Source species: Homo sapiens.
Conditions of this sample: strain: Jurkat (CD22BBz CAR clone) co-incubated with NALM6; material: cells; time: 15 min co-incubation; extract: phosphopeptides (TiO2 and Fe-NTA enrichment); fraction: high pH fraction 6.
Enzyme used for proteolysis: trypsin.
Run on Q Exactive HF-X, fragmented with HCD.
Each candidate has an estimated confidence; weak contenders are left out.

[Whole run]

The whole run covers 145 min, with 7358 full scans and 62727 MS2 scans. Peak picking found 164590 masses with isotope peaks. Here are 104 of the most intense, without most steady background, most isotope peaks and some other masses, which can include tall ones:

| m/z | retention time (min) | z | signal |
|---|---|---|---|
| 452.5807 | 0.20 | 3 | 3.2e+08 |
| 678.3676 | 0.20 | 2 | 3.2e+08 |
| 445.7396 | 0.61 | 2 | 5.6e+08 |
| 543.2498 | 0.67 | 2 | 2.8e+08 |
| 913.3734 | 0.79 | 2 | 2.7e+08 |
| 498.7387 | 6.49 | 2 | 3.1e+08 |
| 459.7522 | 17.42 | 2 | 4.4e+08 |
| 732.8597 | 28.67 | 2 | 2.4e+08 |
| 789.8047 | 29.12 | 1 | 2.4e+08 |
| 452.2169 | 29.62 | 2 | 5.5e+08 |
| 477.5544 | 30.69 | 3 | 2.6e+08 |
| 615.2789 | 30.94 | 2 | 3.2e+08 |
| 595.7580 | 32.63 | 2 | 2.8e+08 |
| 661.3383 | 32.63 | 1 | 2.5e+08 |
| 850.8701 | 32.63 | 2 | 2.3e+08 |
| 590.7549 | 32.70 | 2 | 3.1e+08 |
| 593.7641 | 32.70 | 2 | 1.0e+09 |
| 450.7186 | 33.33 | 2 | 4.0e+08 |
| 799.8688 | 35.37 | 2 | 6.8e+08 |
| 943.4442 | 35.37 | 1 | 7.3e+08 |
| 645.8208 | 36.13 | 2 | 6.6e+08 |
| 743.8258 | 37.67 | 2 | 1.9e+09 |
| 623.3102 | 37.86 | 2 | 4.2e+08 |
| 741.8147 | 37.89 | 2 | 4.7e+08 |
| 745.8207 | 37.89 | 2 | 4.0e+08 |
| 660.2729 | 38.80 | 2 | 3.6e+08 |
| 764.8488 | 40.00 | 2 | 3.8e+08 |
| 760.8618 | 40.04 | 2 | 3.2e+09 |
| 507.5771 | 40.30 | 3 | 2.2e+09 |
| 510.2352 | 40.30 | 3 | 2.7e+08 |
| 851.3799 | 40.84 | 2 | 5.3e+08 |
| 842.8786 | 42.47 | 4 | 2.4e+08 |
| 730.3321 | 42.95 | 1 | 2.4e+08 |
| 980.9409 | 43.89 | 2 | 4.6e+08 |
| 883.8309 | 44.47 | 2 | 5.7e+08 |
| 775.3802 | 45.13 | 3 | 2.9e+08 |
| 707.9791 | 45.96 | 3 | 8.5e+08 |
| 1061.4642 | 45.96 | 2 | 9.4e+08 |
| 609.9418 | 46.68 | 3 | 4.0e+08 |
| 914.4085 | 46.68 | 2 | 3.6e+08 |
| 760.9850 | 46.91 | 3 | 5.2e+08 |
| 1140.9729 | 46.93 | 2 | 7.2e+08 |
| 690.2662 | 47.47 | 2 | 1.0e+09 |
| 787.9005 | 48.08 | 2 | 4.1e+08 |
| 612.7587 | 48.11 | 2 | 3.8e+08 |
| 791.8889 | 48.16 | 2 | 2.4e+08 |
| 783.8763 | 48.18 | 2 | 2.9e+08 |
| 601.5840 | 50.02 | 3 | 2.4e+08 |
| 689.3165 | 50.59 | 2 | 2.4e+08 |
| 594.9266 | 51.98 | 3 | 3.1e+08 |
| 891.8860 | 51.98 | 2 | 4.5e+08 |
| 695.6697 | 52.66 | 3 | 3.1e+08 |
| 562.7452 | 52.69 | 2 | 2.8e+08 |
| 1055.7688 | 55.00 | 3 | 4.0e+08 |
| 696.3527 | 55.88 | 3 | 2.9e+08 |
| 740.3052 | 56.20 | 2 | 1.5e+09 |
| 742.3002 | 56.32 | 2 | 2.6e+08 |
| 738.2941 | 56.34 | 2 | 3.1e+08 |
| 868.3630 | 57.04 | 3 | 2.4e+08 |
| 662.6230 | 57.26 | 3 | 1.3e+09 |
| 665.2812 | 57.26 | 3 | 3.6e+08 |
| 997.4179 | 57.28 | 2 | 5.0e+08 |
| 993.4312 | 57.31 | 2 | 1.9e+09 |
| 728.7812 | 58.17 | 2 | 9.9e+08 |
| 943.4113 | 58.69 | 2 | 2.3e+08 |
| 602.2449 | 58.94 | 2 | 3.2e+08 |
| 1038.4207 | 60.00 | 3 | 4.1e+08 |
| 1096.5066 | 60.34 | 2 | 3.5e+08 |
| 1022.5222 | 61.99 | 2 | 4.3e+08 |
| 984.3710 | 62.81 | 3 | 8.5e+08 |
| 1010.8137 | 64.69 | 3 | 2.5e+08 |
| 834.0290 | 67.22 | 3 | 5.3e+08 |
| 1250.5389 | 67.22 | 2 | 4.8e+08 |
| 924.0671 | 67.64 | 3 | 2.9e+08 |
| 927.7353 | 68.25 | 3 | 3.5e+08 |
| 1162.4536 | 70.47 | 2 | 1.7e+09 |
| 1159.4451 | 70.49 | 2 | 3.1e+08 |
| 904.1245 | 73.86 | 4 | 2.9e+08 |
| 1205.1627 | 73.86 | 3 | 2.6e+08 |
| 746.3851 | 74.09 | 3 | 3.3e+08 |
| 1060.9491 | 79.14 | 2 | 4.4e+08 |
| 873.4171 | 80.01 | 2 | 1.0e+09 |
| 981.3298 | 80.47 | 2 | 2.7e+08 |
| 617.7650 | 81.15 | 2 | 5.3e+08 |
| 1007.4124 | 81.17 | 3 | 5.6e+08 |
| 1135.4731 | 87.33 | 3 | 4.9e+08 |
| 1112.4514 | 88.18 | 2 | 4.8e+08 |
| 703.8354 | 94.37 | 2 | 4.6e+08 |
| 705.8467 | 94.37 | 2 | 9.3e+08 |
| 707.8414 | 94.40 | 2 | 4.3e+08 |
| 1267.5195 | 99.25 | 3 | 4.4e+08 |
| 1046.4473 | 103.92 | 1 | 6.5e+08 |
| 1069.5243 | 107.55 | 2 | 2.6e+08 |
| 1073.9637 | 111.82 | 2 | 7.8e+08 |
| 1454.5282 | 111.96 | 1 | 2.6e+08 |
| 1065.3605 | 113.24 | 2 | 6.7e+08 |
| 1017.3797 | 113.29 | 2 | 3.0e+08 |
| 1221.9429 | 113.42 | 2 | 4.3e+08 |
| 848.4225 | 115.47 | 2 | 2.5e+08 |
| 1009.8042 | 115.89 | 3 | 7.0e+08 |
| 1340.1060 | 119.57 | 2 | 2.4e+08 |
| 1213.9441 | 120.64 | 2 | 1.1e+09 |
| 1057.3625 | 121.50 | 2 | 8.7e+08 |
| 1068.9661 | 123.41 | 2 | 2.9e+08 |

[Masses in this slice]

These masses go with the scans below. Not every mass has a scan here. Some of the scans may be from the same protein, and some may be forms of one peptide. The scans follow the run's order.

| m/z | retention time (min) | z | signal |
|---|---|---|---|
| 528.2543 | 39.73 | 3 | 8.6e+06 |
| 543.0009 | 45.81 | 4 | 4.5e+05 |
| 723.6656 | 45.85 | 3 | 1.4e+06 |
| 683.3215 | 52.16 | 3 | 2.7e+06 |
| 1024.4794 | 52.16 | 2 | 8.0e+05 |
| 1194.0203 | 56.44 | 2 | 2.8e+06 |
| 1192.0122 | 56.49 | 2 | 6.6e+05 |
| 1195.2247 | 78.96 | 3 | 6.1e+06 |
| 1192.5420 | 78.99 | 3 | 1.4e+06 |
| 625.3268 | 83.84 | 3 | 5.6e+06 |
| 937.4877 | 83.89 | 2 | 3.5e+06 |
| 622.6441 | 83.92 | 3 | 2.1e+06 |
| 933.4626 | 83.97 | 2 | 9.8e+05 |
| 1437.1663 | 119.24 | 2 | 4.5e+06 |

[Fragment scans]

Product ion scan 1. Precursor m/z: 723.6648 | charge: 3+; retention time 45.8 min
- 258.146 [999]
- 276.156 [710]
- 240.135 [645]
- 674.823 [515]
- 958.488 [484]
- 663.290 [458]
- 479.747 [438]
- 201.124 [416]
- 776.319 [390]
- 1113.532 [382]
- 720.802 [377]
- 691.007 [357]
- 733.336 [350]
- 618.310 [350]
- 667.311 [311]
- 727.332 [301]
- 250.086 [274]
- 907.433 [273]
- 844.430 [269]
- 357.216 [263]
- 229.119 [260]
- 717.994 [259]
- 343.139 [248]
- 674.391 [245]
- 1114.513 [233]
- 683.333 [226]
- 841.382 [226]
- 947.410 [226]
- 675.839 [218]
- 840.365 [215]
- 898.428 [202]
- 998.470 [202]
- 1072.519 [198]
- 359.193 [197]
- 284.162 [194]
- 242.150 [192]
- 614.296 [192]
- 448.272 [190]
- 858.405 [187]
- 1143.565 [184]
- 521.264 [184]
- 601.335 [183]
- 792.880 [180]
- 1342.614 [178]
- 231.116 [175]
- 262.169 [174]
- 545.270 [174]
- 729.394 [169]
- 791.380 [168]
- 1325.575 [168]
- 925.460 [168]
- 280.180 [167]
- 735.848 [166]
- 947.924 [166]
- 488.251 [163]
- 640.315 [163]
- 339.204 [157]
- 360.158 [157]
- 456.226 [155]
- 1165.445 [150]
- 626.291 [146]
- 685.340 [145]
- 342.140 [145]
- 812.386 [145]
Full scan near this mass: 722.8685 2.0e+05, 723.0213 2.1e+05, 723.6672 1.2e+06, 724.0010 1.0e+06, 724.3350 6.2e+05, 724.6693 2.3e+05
Peak assignments: y2 +EK (276.156), y5 +LND (618.310), y6 +D (733.336), y8 +PK (958.488), y8^2+ (479.747), y11 +GET(ph) (1325.575), y11^2+ (663.290), y12^2+ +N(deam) (720.802), y14^2+ +LQ (841.382), b2 +KE (258.146), b3 +V (357.216), b4 +M (488.251), b5 +L (601.335), b6 +Q (729.394), b7 +N(deam) (844.430), b16^2+ (947.410), y9-H3PO4^2+ (521.264), y11-H3PO4^2+ (614.296), y12-H3PO4 (1342.614), y13-H3PO4^2+ (735.848), y13-NH3^2+ (776.319), y16-H3PO4^2+ (907.433), y16-NH3^2+ (947.924), b2-H2O (240.135), b3-H2O (339.204), b10-H3PO4 (1113.532), b16-H3PO4^2+ (898.428), p-H3PO4^3+ (691.007), p-NH3^3+ (717.994), EV-CO internal (201.124), EV internal (229.119), VM internal (231.116), LQ internal (242.150), EVM internal (360.158), PKDLND internal (683.333)
Plausible peptides:
- KEVMLQN(deam)GET(ph)PKDLNDEK | 0.90
Source protein: Chromodomain-helicase-DNA-binding protein 4 (CHD4, Q14839)

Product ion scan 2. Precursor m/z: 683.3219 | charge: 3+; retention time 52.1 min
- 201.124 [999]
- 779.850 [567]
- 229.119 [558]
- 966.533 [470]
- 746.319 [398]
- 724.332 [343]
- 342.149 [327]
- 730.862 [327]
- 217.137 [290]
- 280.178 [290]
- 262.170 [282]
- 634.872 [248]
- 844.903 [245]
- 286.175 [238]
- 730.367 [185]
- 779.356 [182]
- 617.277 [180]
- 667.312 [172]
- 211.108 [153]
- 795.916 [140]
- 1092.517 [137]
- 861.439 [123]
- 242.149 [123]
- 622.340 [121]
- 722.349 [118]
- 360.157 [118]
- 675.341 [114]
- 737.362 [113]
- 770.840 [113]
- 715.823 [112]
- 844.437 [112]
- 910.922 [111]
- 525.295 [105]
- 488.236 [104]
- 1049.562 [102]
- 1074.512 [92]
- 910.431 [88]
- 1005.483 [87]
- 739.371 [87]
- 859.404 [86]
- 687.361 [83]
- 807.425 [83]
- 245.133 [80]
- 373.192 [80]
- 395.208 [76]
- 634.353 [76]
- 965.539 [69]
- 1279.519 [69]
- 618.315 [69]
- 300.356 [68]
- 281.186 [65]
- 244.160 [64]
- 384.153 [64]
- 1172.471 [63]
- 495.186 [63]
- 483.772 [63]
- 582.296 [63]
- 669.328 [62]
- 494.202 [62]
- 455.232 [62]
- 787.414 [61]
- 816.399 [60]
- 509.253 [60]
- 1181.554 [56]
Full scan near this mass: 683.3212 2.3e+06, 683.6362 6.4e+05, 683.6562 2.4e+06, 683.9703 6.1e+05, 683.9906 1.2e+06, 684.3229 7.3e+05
Peak assignments: y2 +EK(+4) (280.178), y3 +D (395.208), y4 +N (509.253), y5 +L (622.340), y6 +D (737.362), y8 +PK(+4) (966.533), y8^2+ (483.772), y11^2+ +GET(ph) (667.312), y12^2+ +N (724.332), y14^2+ +LQ (844.903), y15^2+ +M (910.431), b2 +EV (229.119), b3 +M (360.157), y2-H2O (262.170), y9-H3PO4 (1049.562), y9-H3PO4^2+ (525.295), y11-H3PO4^2+ (618.315), y12-H3PO4^2+ (675.341), y12-NH3^2+ (715.823), y13-H3PO4^2+ (739.371), y13-H2O^2+ (779.356), y13-NH3^2+ (779.850), y14-H3PO4^2+ (795.916), y15-H3PO4^2+ (861.439), b2-H2O (211.108), b3-H2O (342.149), b4-H2O (455.232), a2 (201.124), ML-CO internal (217.137), LQ internal (242.149), ML internal (245.133), MLQ internal (373.192), PK(+4)DLND internal (687.361)
Plausible peptides:
- EVMLQNGET(ph)PK(+4)DLNDEK(+4) | 0.99
Source protein: Chromodomain-helicase-DNA-binding protein 4 (CHD4, Q14839)

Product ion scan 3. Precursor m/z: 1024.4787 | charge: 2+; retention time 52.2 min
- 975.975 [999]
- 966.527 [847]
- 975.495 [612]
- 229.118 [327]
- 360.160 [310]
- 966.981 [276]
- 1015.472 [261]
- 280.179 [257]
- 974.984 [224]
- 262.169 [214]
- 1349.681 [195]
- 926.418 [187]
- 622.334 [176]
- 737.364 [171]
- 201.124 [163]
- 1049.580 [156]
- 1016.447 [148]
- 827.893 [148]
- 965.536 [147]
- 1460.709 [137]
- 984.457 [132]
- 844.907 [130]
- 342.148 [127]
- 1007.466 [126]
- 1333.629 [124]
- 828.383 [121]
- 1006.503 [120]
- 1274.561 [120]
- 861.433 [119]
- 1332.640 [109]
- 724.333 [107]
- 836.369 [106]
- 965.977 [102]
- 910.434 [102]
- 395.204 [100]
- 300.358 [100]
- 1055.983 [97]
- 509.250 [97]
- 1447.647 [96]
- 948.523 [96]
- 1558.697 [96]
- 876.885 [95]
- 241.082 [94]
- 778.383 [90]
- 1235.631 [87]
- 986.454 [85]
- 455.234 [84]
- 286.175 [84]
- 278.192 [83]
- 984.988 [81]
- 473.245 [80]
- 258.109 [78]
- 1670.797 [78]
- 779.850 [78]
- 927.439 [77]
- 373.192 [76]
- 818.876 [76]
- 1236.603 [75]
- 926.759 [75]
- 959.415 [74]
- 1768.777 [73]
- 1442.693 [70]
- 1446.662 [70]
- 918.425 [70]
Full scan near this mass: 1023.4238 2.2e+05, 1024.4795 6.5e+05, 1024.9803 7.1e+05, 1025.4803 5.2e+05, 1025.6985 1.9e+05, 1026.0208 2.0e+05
Same neutral mass as scan 2, at another charge and at about the same time. The peaks in common include scan 2's y3, y4, y5, y6, y8, y12^2+, y14^2+ and y15^2+.
Peak assignments: y2 +EK(+4) (280.179), y3 +D (395.204), y4 +N (509.250), y5 +L (622.334), y6 +D (737.364), y8 +PK(+4) (966.527), y11 +GET(ph) (1333.629), y12 +N (1447.647), y12^2+ (724.333), y14^2+ +LQ (844.907), y15^2+ +M (910.434), b2 +EV (229.118), b3 +M (360.160), b4 +L (473.245), b15 (1768.777), y2-H2O (262.169), y8-H2O (948.523), y9-H3PO4 (1049.580), y11-H3PO4 (1235.631), y12-H3PO4 (1349.681), y13-NH3 (1558.697), y13-NH3^2+ (779.850), y15-H3PO4^2+ (861.433), b3-H2O (342.148), b4-H2O (455.234), b9-H3PO4 (984.457), b14-H3PO4^2+ (778.383), b14-NH3^2+ (818.876), b15-H3PO4 (1670.797), a2 (201.124), p-H3PO4^2+ (975.495), p-H2O^2+ (1015.472), MLQ internal (373.192)
Plausible peptides:
- EVMLQNGET(ph)PK(+4)DLNDEK(+4) | 0.99
Source protein: Chromodomain-helicase-DNA-binding protein 4 (CHD4, Q14839)

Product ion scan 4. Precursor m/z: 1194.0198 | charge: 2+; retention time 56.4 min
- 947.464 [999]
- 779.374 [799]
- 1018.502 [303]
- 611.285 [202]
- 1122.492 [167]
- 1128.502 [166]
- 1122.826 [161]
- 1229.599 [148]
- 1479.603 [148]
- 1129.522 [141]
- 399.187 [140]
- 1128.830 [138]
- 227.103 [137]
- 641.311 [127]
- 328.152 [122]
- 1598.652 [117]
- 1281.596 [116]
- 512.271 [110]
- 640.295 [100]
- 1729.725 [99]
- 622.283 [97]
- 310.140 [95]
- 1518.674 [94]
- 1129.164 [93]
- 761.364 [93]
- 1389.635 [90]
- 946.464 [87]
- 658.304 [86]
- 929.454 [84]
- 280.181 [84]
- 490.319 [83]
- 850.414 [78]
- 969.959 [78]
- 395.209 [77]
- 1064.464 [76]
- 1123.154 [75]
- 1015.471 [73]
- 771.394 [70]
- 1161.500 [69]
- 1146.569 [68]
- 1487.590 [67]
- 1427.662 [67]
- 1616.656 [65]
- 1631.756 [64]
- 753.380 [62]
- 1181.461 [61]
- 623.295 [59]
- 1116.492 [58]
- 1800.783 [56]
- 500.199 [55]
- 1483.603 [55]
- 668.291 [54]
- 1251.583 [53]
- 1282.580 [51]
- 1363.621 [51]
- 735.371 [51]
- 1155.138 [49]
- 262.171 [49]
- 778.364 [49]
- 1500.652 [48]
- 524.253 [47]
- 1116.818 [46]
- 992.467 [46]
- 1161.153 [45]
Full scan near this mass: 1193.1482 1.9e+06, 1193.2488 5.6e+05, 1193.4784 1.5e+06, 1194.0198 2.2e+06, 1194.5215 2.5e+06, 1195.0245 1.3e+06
Peak assignments: y2 +EK(+4) (280.181), y3 +D (395.209), y4 +E (524.253), y5 +S (611.285), y7 +PA (779.374), y8 +A (850.414), y9 +P (947.464), y10 +A (1018.502), y11 +Q (1146.569), y13 +C(cam)T(ph) (1487.590), y14 +E (1616.656), y15 +I (1729.725), y16 +A (1800.783), y19^2+ +PET (1064.464), b7 (658.304), b8 +I (771.394), y2-H2O (262.171), y7-H2O (761.364), y9-H2O (929.454), y11-NH3 (1129.522), y12-H3PO4 (1229.599), y13-H3PO4 (1389.635), y14-H3PO4 (1518.674), y14-H2O (1598.652), y15-H3PO4 (1631.756), y19-H3PO4^2+ (1015.471), b7-H2O (640.295), b8-H2O (753.380), PE internal (227.103), PET-H2O internal (310.140), PET internal (328.152), TAPE internal (399.187), PASED internal (500.199), PETAI internal (512.271)
Plausible peptides:
- STAPETAIEC(cam)T(ph)QAPAPASEDEK(+4) | 0.99
Source protein: Chromodomain-helicase-DNA-binding protein 4 (CHD4, Q14839)

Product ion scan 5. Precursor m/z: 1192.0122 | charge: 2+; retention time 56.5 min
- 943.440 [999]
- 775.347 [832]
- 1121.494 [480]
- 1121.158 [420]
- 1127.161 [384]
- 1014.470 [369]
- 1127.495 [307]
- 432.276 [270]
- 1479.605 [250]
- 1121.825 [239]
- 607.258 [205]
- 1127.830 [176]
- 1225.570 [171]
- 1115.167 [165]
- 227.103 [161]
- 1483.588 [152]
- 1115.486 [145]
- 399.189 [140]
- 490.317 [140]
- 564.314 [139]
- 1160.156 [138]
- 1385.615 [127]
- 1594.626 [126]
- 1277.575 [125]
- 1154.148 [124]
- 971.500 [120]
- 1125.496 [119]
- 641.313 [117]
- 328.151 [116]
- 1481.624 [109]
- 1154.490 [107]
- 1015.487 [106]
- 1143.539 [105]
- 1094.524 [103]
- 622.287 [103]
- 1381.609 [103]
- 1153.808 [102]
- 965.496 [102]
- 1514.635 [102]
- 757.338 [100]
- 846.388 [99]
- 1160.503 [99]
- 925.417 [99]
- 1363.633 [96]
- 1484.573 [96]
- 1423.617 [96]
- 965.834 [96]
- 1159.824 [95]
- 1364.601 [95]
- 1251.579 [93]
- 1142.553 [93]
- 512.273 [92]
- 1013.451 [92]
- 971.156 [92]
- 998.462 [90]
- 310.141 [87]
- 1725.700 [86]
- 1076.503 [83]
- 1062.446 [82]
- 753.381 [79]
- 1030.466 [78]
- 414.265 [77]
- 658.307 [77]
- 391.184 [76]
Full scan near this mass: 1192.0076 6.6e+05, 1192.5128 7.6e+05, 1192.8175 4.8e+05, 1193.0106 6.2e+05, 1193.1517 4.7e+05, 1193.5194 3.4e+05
Compared with scan 4, the neutral mass is about 4.02 Da lighter. The peaks in common include that scan's b7. Shifted by that mass: scan 4's y3 to 391.184, y5 to 607.258, y7 to 775.347, y8 to 846.388, y9 to 943.440.
Peak assignments: y3 +DEK (391.184), y5 +SE (607.258), y7 +PA (775.347), y8 +A (846.388), y9 +P (943.440), y10 +A (1014.470), y11 +Q (1142.553), y13 +C(cam)T(ph) (1483.588), y15 +IE (1725.700), y19^2+ (1062.446), b7 (658.307), y7-H2O (757.338), y9-H2O (925.417), y11-NH3 (1125.496), y12-H3PO4 (1225.570), y13-H3PO4 (1385.615), y14-H3PO4 (1514.635), y14-H2O (1594.626), y19-H3PO4^2+ (1013.451), b8-H2O (753.381), PET-H2O internal (310.141), PET internal (328.151), TAPE internal (399.189), PETAI internal (512.273), PETAIE internal (641.313)
Plausible peptides:
- STAPETAIEC(cam)T(ph)QAPAPASEDEK | 0.99
Source protein: Chromodomain-helicase-DNA-binding protein 4 (CHD4, Q14839)

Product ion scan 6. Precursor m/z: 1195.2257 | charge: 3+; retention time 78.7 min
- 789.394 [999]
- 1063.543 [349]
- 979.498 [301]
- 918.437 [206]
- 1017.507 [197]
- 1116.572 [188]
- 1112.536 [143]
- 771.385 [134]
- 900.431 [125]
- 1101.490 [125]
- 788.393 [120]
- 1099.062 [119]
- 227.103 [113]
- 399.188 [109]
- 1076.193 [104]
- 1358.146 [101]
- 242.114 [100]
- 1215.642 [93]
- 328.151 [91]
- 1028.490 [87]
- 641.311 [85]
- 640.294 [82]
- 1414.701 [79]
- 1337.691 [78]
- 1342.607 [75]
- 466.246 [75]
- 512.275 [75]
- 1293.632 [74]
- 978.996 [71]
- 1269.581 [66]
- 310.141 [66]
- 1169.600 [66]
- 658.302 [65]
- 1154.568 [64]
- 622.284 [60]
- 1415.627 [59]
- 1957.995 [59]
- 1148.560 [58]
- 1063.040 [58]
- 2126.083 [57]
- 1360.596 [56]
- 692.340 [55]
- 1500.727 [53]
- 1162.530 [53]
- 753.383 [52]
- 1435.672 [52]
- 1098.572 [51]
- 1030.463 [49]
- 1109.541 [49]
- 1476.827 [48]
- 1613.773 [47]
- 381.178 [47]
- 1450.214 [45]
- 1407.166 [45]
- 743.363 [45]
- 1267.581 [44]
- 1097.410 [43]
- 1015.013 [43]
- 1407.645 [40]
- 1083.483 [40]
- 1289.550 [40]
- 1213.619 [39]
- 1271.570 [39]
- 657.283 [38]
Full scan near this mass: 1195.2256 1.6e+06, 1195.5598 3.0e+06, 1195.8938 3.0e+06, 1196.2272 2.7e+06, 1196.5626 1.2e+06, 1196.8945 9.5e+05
Relative to scan 4, this peptide measures about 1196.63 Da heavier. The peaks in common include scan 4's b7 and b8. Shifted by that mass: that scan's y2 to 1476.827 (y13 here).
Peak assignments: y4 (466.246), y6 +PE (692.340), y7 +P (789.394), y8 +E (918.437), y9 +V (1017.507), y10 +V (1116.572), y11 +V (1215.642), y13 +EK(+4) (1476.827), y18^2+ (1028.490), y20^2+ +PA (1112.536), y24^2+ (1342.607), b7 (658.302), b8 +I (771.385), b9 +E (900.431), b12 +C(cam)TQ (1289.550), b13 +A (1360.596), y10-H2O (1098.572), y18-H3PO4 (1957.995), y18-H3PO4^2+ (979.498), y19-H3PO4^2+ (1015.013), y20-H3PO4 (2126.083), y20-H3PO4^2+ (1063.543), y21-H3PO4^2+ (1099.062), y23-H3PO4^2+ (1213.619), y24-H3PO4^2+ (1293.632), y25-H3PO4^2+ (1358.146), y26-H3PO4^2+ (1414.701), y27-H3PO4^2+ (1450.214), y28-H3PO4^2+ (1500.727), y30-H3PO4^2+ (1613.773), b3-H2O (242.114), b7-H2O (640.294), b8-H2O (753.383), b12-H2O (1271.570), PE internal (227.103), PET-H2O internal (310.141), PET internal (328.151), PPEG internal (381.178), TAPE internal (399.188), PETAI internal (512.275), PETAIE internal (641.311)
Plausible peptides:
- STAPETAIEC(cam)TQAPAPAS(ph)EDEK(+4)VVVEPPEGEEK(+4) | 0.99
Source protein: Chromodomain-helicase-DNA-binding protein 4 (CHD4, Q14839)

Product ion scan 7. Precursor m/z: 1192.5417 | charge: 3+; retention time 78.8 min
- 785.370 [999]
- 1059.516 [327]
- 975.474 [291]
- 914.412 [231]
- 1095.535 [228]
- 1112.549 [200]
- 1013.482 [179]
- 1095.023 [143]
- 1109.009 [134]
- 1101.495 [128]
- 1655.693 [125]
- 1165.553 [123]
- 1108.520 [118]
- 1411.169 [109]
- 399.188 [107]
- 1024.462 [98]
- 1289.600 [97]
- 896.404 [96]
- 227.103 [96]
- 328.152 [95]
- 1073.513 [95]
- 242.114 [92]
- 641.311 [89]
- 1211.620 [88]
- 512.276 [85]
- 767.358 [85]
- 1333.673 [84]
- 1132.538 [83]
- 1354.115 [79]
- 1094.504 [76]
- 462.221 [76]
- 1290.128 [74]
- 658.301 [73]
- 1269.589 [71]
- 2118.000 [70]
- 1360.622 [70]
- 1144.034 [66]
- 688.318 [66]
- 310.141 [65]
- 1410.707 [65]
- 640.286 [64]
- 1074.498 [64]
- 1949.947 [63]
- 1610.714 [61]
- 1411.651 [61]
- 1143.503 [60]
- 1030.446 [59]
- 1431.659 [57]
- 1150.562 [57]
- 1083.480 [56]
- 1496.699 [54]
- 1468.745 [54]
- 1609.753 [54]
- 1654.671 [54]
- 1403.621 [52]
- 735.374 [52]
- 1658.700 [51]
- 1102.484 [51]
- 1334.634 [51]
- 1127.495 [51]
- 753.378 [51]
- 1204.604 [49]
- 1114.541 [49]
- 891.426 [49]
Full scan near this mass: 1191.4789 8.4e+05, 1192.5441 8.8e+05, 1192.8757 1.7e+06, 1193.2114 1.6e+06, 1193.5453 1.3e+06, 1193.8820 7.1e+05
Relative to scan 6, this peptide measures about 8.05 Da lighter. The peaks in common include that scan's b7. Moved by the same mass, divided by the ion's charge: scan 6's y13 to 1468.745, y18^2+ to 1024.462.
Peak assignments: y4 (462.221), y6 +PE (688.318), y7 +P (785.370), y8 +E (914.412), y9 +V (1013.482), y10 +V (1112.549), y11 +V (1211.620), y13 +EK (1468.745), y18^2+ (1024.462), y21^2+ +APA (1144.034), b7 (658.301), y7-H2O (767.358), y8-H2O (896.404), y16-H3PO4^2+ (891.426), y18-H3PO4 (1949.947), y18-H3PO4^2+ (975.474), y20-H3PO4^2+ (1059.516), y24-H3PO4^2+ (1289.600), y30-H3PO4^2+ (1609.753), b3-H2O (242.114), b8-H2O (753.378), b11-H2O (1143.503), PE internal (227.103), PET-H2O internal (310.141), PET internal (328.152), TAPE internal (399.188), PETAI internal (512.276), PETAIE internal (641.311)
Plausible peptides:
- STAPETAIEC(cam)TQAPAPAS(ph)EDEKVVVEPPEGEEK | 0.99
Source protein: Chromodomain-helicase-DNA-binding protein 4 (CHD4, Q14839)

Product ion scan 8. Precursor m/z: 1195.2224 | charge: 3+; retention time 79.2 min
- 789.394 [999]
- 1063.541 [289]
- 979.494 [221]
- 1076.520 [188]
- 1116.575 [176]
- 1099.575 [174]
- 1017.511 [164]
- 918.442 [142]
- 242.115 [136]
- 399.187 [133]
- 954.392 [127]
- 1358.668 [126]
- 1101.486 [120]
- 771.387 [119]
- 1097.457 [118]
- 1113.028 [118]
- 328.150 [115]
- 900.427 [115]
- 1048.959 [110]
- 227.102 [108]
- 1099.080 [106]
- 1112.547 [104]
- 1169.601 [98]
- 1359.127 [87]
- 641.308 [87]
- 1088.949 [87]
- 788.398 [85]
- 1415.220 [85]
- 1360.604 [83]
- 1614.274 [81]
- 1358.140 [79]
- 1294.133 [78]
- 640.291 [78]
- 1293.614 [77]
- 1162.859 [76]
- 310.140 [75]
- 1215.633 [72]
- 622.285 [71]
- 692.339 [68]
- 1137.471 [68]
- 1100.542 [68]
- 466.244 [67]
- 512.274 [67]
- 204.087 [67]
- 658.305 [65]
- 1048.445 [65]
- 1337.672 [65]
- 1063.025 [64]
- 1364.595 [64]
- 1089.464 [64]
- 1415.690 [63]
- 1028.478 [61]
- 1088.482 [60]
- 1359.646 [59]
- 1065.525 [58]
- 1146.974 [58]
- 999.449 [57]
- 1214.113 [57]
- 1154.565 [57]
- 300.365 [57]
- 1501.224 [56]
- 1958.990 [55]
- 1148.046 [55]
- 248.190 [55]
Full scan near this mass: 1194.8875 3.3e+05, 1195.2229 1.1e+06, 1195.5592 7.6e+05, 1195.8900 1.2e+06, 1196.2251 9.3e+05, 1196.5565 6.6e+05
Same precursor as scan 6 and at about the same time. The peaks in common include that scan's y6, y7, y8, y9, y10, y11, y18^2+ and y20^2+.
Peak assignments: y4 (466.244), y6 +PE (692.339), y7 +P (789.394), y8 +E (918.442), y9 +V (1017.511), y10 +V (1116.575), y11 +V (1215.633), y18^2+ (1028.478), y20^2+ +PA (1112.547), y21^2+ +A (1148.046), y29^2+ (1614.274), b7 (658.305), b8 +I (771.387), b9 +E (900.427), b13 (1360.604), y18-H3PO4^2+ (979.494), y20-H3PO4^2+ (1063.541), y21-H3PO4^2+ (1099.080), y24-H3PO4^2+ (1293.614), y25-H3PO4^2+ (1358.140), b3-H2O (242.115), b7-H2O (640.291), PE internal (227.102), PET-H2O internal (310.140), PET internal (328.150), TAPE internal (399.187), PETAI internal (512.274), y21-H3PO4^2+ isotope (1099.575)
Plausible peptides:
- STAPETAIEC(cam)TQAPAPAS(ph)EDEK(+4)VVVEPPEGEEK(+4) | 0.90
Source protein: Chromodomain-helicase-DNA-binding protein 4 (CHD4, Q14839)

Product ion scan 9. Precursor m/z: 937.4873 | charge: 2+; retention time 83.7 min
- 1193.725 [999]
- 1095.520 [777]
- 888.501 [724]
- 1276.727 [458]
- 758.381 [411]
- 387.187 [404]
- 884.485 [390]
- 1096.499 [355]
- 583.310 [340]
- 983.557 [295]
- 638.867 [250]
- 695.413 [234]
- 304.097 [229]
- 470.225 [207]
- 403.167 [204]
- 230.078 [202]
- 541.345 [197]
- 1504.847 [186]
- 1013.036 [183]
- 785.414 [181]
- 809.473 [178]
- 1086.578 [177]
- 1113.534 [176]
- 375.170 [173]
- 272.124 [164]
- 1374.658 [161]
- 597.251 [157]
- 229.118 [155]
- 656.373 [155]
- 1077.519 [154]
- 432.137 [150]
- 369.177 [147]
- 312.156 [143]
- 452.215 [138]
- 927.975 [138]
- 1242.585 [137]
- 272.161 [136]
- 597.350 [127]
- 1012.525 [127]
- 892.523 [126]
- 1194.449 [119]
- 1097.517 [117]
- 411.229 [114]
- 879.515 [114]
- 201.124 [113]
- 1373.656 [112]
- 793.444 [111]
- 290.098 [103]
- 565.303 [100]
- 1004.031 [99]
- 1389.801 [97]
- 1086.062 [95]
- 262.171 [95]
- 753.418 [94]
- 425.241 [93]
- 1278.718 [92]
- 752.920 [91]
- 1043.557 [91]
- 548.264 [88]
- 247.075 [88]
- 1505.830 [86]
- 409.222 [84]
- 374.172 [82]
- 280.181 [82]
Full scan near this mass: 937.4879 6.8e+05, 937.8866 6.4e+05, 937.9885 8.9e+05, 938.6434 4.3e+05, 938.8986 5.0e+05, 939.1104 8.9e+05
Peak assignments: y2 +EK(+4) (280.181), y3 +E (409.222), y4 +K(+4) (541.345), y5 +D (656.373), y6 +E (785.414), y7 +V (884.485), y8 +V (983.557), y10^2+ +PI (597.350), b3 +SAI (272.161), b4 +D (387.187), y2-H2O (262.171), y11-H3PO4 (1276.727), y11-H3PO4^2+ (638.867), y12-H3PO4 (1389.801), y12-H3PO4^2+ (695.413), y13-H3PO4 (1504.847), y13-H3PO4^2+ (752.920), y14-H3PO4^2+ (809.473), b4-H2O (369.177), b6-H3PO4 (583.310), b8-H3PO4 (793.444), b9-H3PO4 (892.523), p-H3PO4^2+ (888.501), ID-CO internal (201.124), ID internal (229.118), y13-H3PO4^2+ isotope (753.418)
Plausible peptides:
- SAIDLT(ph)PIVVEDK(+4)EEK(+4) | 0.99
Source protein: Chromodomain-helicase-DNA-binding protein 4 (CHD4, Q14839)

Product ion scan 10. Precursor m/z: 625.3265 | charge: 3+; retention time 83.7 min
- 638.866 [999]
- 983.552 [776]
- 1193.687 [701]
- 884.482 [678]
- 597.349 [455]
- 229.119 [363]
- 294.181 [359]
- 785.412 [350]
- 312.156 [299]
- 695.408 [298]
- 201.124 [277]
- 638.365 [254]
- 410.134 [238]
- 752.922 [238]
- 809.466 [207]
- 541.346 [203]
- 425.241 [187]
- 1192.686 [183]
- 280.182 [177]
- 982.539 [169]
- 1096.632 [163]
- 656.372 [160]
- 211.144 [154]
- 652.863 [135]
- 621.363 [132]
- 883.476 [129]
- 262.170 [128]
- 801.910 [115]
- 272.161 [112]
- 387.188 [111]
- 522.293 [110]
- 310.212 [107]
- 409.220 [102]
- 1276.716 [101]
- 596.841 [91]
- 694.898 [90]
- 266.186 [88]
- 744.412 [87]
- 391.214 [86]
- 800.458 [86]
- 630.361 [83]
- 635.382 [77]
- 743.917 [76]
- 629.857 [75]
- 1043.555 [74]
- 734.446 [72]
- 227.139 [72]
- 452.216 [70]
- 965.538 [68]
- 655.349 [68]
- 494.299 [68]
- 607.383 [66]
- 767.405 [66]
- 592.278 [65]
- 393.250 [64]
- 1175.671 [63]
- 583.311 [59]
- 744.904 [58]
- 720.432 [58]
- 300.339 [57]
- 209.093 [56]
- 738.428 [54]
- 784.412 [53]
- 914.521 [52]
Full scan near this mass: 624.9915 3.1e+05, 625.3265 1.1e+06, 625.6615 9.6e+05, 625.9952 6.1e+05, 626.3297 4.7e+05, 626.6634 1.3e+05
Same neutral mass as scan 9, at another charge and at about the same time. The peaks in common include that scan's y2, y3, y4, y5, y6, y7, y8 and y10^2+.
Peak assignments: y2 +EK(+4) (280.182), y3 +E (409.220), y4 +K(+4) (541.346), y5 +D (656.372), y6 +E (785.412), y7 +V (884.482), y8 +V (983.552), y9 +I (1096.632), y10 +P (1193.687), y10^2+ (597.349), y13^2+ +DLT(ph) (801.910), b3 +SAI (272.161), b4 +D (387.188), y2-H2O (262.170), y3-H2O (391.214), y5-H2O (638.365), y6-H2O (767.405), y8-H2O (965.538), y10-H2O (1175.671), y11-H3PO4 (1276.716), y11-H3PO4^2+ (638.866), y12-H3PO4^2+ (695.408), y13-H3PO4^2+ (752.922), y14-H3PO4^2+ (809.466), b6-H3PO4 (583.311), ID-CO internal (201.124), PI internal (211.144), ID internal (229.119), PIV internal (310.212), DLT(ph) internal (410.134)
Plausible peptides:
- SAIDLT(ph)PIVVEDK(+4)EEK(+4) | 0.99
Source protein: Chromodomain-helicase-DNA-binding protein 4 (CHD4, Q14839)

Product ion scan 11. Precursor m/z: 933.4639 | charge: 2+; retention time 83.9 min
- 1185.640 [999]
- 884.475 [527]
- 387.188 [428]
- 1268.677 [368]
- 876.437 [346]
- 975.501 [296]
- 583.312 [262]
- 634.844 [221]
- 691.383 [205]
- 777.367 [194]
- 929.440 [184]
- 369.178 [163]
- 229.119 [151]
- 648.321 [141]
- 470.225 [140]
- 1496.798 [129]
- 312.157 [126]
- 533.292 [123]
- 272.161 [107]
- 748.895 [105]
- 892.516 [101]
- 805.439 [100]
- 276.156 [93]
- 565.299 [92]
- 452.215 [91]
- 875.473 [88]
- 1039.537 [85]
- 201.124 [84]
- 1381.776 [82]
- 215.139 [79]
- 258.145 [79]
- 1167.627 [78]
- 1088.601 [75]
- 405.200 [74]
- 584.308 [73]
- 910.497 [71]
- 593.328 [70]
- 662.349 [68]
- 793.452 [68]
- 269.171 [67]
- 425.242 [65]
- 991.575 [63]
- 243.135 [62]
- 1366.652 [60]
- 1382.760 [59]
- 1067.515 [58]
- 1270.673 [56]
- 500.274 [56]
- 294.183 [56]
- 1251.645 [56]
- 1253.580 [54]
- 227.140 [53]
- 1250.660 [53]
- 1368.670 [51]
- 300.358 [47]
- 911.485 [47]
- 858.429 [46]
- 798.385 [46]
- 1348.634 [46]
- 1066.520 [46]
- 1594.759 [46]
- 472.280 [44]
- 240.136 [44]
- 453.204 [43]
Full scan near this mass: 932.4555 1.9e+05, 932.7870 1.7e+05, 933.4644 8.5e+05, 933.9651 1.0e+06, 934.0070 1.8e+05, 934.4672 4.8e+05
Against scan 10, this peptide measures about 8.04 Da lighter. Shared peaks include scan 10's b3 and b4. Moved by the same mass: that scan's y4 to 533.292, y5 to 648.321, y6 to 777.367, y7 to 876.437, y8 to 975.501.
Peak assignments: y2 +EK (276.156), y3 +E (405.200), y4 +K (533.292), y5 +D (648.321), y6 +E (777.367), y7 +V (876.437), y8 +V (975.501), y10 +PI (1185.640), y10^2+ (593.328), y11 +T(ph) (1366.652), y13 +DL (1594.759), b3 +SAI (272.161), b4 +D (387.188), b5 +L (500.274), y2-H2O (258.145), y7-H2O (858.429), y10-H2O (1167.627), y11-H3PO4 (1268.677), y11-H2O (1348.634), y11-H3PO4^2+ (634.844), y12-H3PO4 (1381.776), y12-H3PO4^2+ (691.383), y13-H3PO4 (1496.798), y13-H3PO4^2+ (748.895), y14-H3PO4^2+ (805.439), b4-H2O (369.178), b6-H3PO4 (583.312), b8-H3PO4 (793.452), b9-H3PO4 (892.516), b10-H3PO4 (991.575), a5 (472.280), p-H3PO4^2+ (884.475), ID-CO internal (201.124), ID internal (229.119)
Plausible peptides:
- SAIDLT(ph)PIVVEDKEEK | 0.99
Source protein: Chromodomain-helicase-DNA-binding protein 4 (CHD4, Q14839)

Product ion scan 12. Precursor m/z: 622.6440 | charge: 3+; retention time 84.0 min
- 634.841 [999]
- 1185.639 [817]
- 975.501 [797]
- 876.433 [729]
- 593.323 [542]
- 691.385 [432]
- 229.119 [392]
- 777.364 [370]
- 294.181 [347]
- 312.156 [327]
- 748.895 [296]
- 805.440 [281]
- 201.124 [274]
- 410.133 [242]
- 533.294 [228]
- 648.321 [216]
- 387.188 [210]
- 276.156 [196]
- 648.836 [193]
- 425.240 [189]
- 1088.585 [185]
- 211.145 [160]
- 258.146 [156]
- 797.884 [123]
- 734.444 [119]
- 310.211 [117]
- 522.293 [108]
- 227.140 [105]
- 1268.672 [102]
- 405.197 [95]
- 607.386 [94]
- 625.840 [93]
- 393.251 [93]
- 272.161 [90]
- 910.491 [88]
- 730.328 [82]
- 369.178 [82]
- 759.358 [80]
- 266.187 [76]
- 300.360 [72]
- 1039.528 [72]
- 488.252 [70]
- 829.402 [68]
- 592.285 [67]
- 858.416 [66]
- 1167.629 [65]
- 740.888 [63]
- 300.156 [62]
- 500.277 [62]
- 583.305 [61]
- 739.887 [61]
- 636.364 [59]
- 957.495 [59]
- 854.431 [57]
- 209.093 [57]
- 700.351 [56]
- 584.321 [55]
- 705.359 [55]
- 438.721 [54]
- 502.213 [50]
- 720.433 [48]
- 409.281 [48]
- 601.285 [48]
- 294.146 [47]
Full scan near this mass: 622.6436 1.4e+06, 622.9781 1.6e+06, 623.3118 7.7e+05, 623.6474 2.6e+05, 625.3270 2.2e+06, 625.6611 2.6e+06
The same neutral mass as scan 11, in a different charge state and at about the same time. Recurring here: scan 11's y3, y4, y5, y6, y7, y8, y10 and y10^2+.
Peak assignments: y2 +EK (276.156), y3 +E (405.197), y4 +K (533.294), y5 +D (648.321), y6 +E (777.364), y7 +V (876.433), y7^2+ (438.721), y8 +V (975.501), y8^2+ (488.252), y9 +I (1088.585), y10 +P (1185.639), y10^2+ (593.323), y13^2+ +DLT(ph) (797.884), y14^2+ +I (854.431), b3 +SAI (272.161), b4 +D (387.188), b5 +L (500.277), y2-H2O (258.146), y6-H2O (759.358), y7-H2O (858.416), y8-H2O (957.495), y10-H2O (1167.629), y10-H2O^2+ (584.321), y11-H3PO4 (1268.672), y11-H3PO4^2+ (634.841), y12-H3PO4^2+ (691.385), y13-H3PO4^2+ (748.895), y14-H3PO4^2+ (805.440), b4-H2O (369.178), b6-H3PO4 (583.305), ID-CO internal (201.124), PI internal (211.145), ID internal (229.119), AID internal (300.156), PIV internal (310.211), PIVV internal (409.281), DLT(ph) internal (410.133), EDKE internal (502.213)
Plausible peptides:
- SAIDLT(ph)PIVVEDKEEK | 0.99
Source protein: Chromodomain-helicase-DNA-binding protein 4 (CHD4, Q14839)

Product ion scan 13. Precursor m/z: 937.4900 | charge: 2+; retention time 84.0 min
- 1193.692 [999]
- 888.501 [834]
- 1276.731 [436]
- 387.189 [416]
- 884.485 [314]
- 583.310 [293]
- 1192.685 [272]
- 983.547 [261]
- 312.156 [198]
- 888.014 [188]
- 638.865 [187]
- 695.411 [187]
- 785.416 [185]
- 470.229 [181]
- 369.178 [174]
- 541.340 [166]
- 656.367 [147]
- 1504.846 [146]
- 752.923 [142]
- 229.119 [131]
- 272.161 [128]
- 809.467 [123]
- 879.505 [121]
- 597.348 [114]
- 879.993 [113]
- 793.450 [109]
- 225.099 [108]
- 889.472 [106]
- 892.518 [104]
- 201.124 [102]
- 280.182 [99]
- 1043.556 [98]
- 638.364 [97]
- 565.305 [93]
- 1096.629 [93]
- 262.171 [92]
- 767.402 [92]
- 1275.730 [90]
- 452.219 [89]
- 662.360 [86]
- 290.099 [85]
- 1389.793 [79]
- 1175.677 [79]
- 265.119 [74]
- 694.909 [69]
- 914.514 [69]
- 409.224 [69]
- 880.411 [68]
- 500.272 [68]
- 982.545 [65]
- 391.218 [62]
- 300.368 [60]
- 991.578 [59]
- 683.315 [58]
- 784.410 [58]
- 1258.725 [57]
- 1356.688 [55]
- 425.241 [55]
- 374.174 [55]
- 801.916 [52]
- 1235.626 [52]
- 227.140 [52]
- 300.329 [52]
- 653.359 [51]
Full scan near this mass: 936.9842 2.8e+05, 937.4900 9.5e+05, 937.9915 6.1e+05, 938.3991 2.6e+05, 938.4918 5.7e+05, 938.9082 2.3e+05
Same precursor as scan 9 and at about the same time. Shared peaks include scan 9's y2, y3, y4, y5, y6, y7, y8 and y10^2+.
Peak assignments: y2 +EK(+4) (280.182), y3 +E (409.224), y4 +K(+4) (541.340), y5 +D (656.367), y6 +E (785.416), y7 +V (884.485), y8 +V (983.547), y9 +I (1096.629), y10 +P (1193.692), y10^2+ (597.348), y13^2+ +DLT(ph) (801.916), b3 +SAI (272.161), b4 +D (387.189), b5 +L (500.272), y2-H2O (262.171), y3-H2O (391.218), y5-H2O (638.364), y6-H2O (767.402), y10-H2O (1175.677), y11-H3PO4 (1276.731), y11-H2O (1356.688), y11-H3PO4^2+ (638.865), y12-H3PO4 (1389.793), y12-H3PO4^2+ (695.411), y13-H3PO4 (1504.846), y13-H3PO4^2+ (752.923), y14-H3PO4^2+ (809.467), b4-H2O (369.178), b6-H3PO4 (583.310), b8-H3PO4 (793.450), b9-H3PO4 (892.518), b10-H3PO4 (991.578), p-H3PO4^2+ (888.501), ID-CO internal (201.124), ID internal (229.119)
Plausible peptides:
- SAIDLT(ph)PIVVEDK(+4)EEK(+4) | 0.99
Source protein: Chromodomain-helicase-DNA-binding protein 4 (CHD4, Q14839)

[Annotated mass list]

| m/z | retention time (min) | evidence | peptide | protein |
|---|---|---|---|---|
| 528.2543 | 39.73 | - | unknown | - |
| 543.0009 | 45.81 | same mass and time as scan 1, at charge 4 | KEVMLQN(deam)GET(ph)PKDLNDEK | CHD4 |
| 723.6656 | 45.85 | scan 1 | KEVMLQN(deam)GET(ph)PKDLNDEK | CHD4 |
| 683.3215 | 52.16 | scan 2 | EVMLQNGET(ph)PK(+4)DLNDEK(+4) | CHD4 |
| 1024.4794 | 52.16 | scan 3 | EVMLQNGET(ph)PK(+4)DLNDEK(+4) | CHD4 |
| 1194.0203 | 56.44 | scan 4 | STAPETAIEC(cam)T(ph)QAPAPASEDEK(+4) | CHD4 |
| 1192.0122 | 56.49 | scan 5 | STAPETAIEC(cam)T(ph)QAPAPASEDEK | CHD4 |
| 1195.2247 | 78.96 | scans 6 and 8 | STAPETAIEC(cam)TQAPAPAS(ph)EDEK(+4)VVVEPPEGEEK(+4) | CHD4 |
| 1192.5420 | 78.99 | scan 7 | STAPETAIEC(cam)TQAPAPAS(ph)EDEKVVVEPPEGEEK | CHD4 |
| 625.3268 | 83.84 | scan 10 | SAIDLT(ph)PIVVEDK(+4)EEK(+4) | CHD4 |
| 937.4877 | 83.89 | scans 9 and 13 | SAIDLT(ph)PIVVEDK(+4)EEK(+4) | CHD4 |
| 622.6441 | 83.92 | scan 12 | SAIDLT(ph)PIVVEDKEEK | CHD4 |
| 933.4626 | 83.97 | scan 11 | SAIDLT(ph)PIVVEDKEEK | CHD4 |
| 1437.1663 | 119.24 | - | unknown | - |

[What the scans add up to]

- Scans 1, 2, 3, 4, 5, 6, 7, 8, 9, 10, 11, 12 and 13: 5 peptides of Chromodomain-helicase-DNA-binding protein 4 (CHD4, Q14839). These scans cover residues 1585-1617, 1648-1663 and 1670-1687 of its 1912 residues.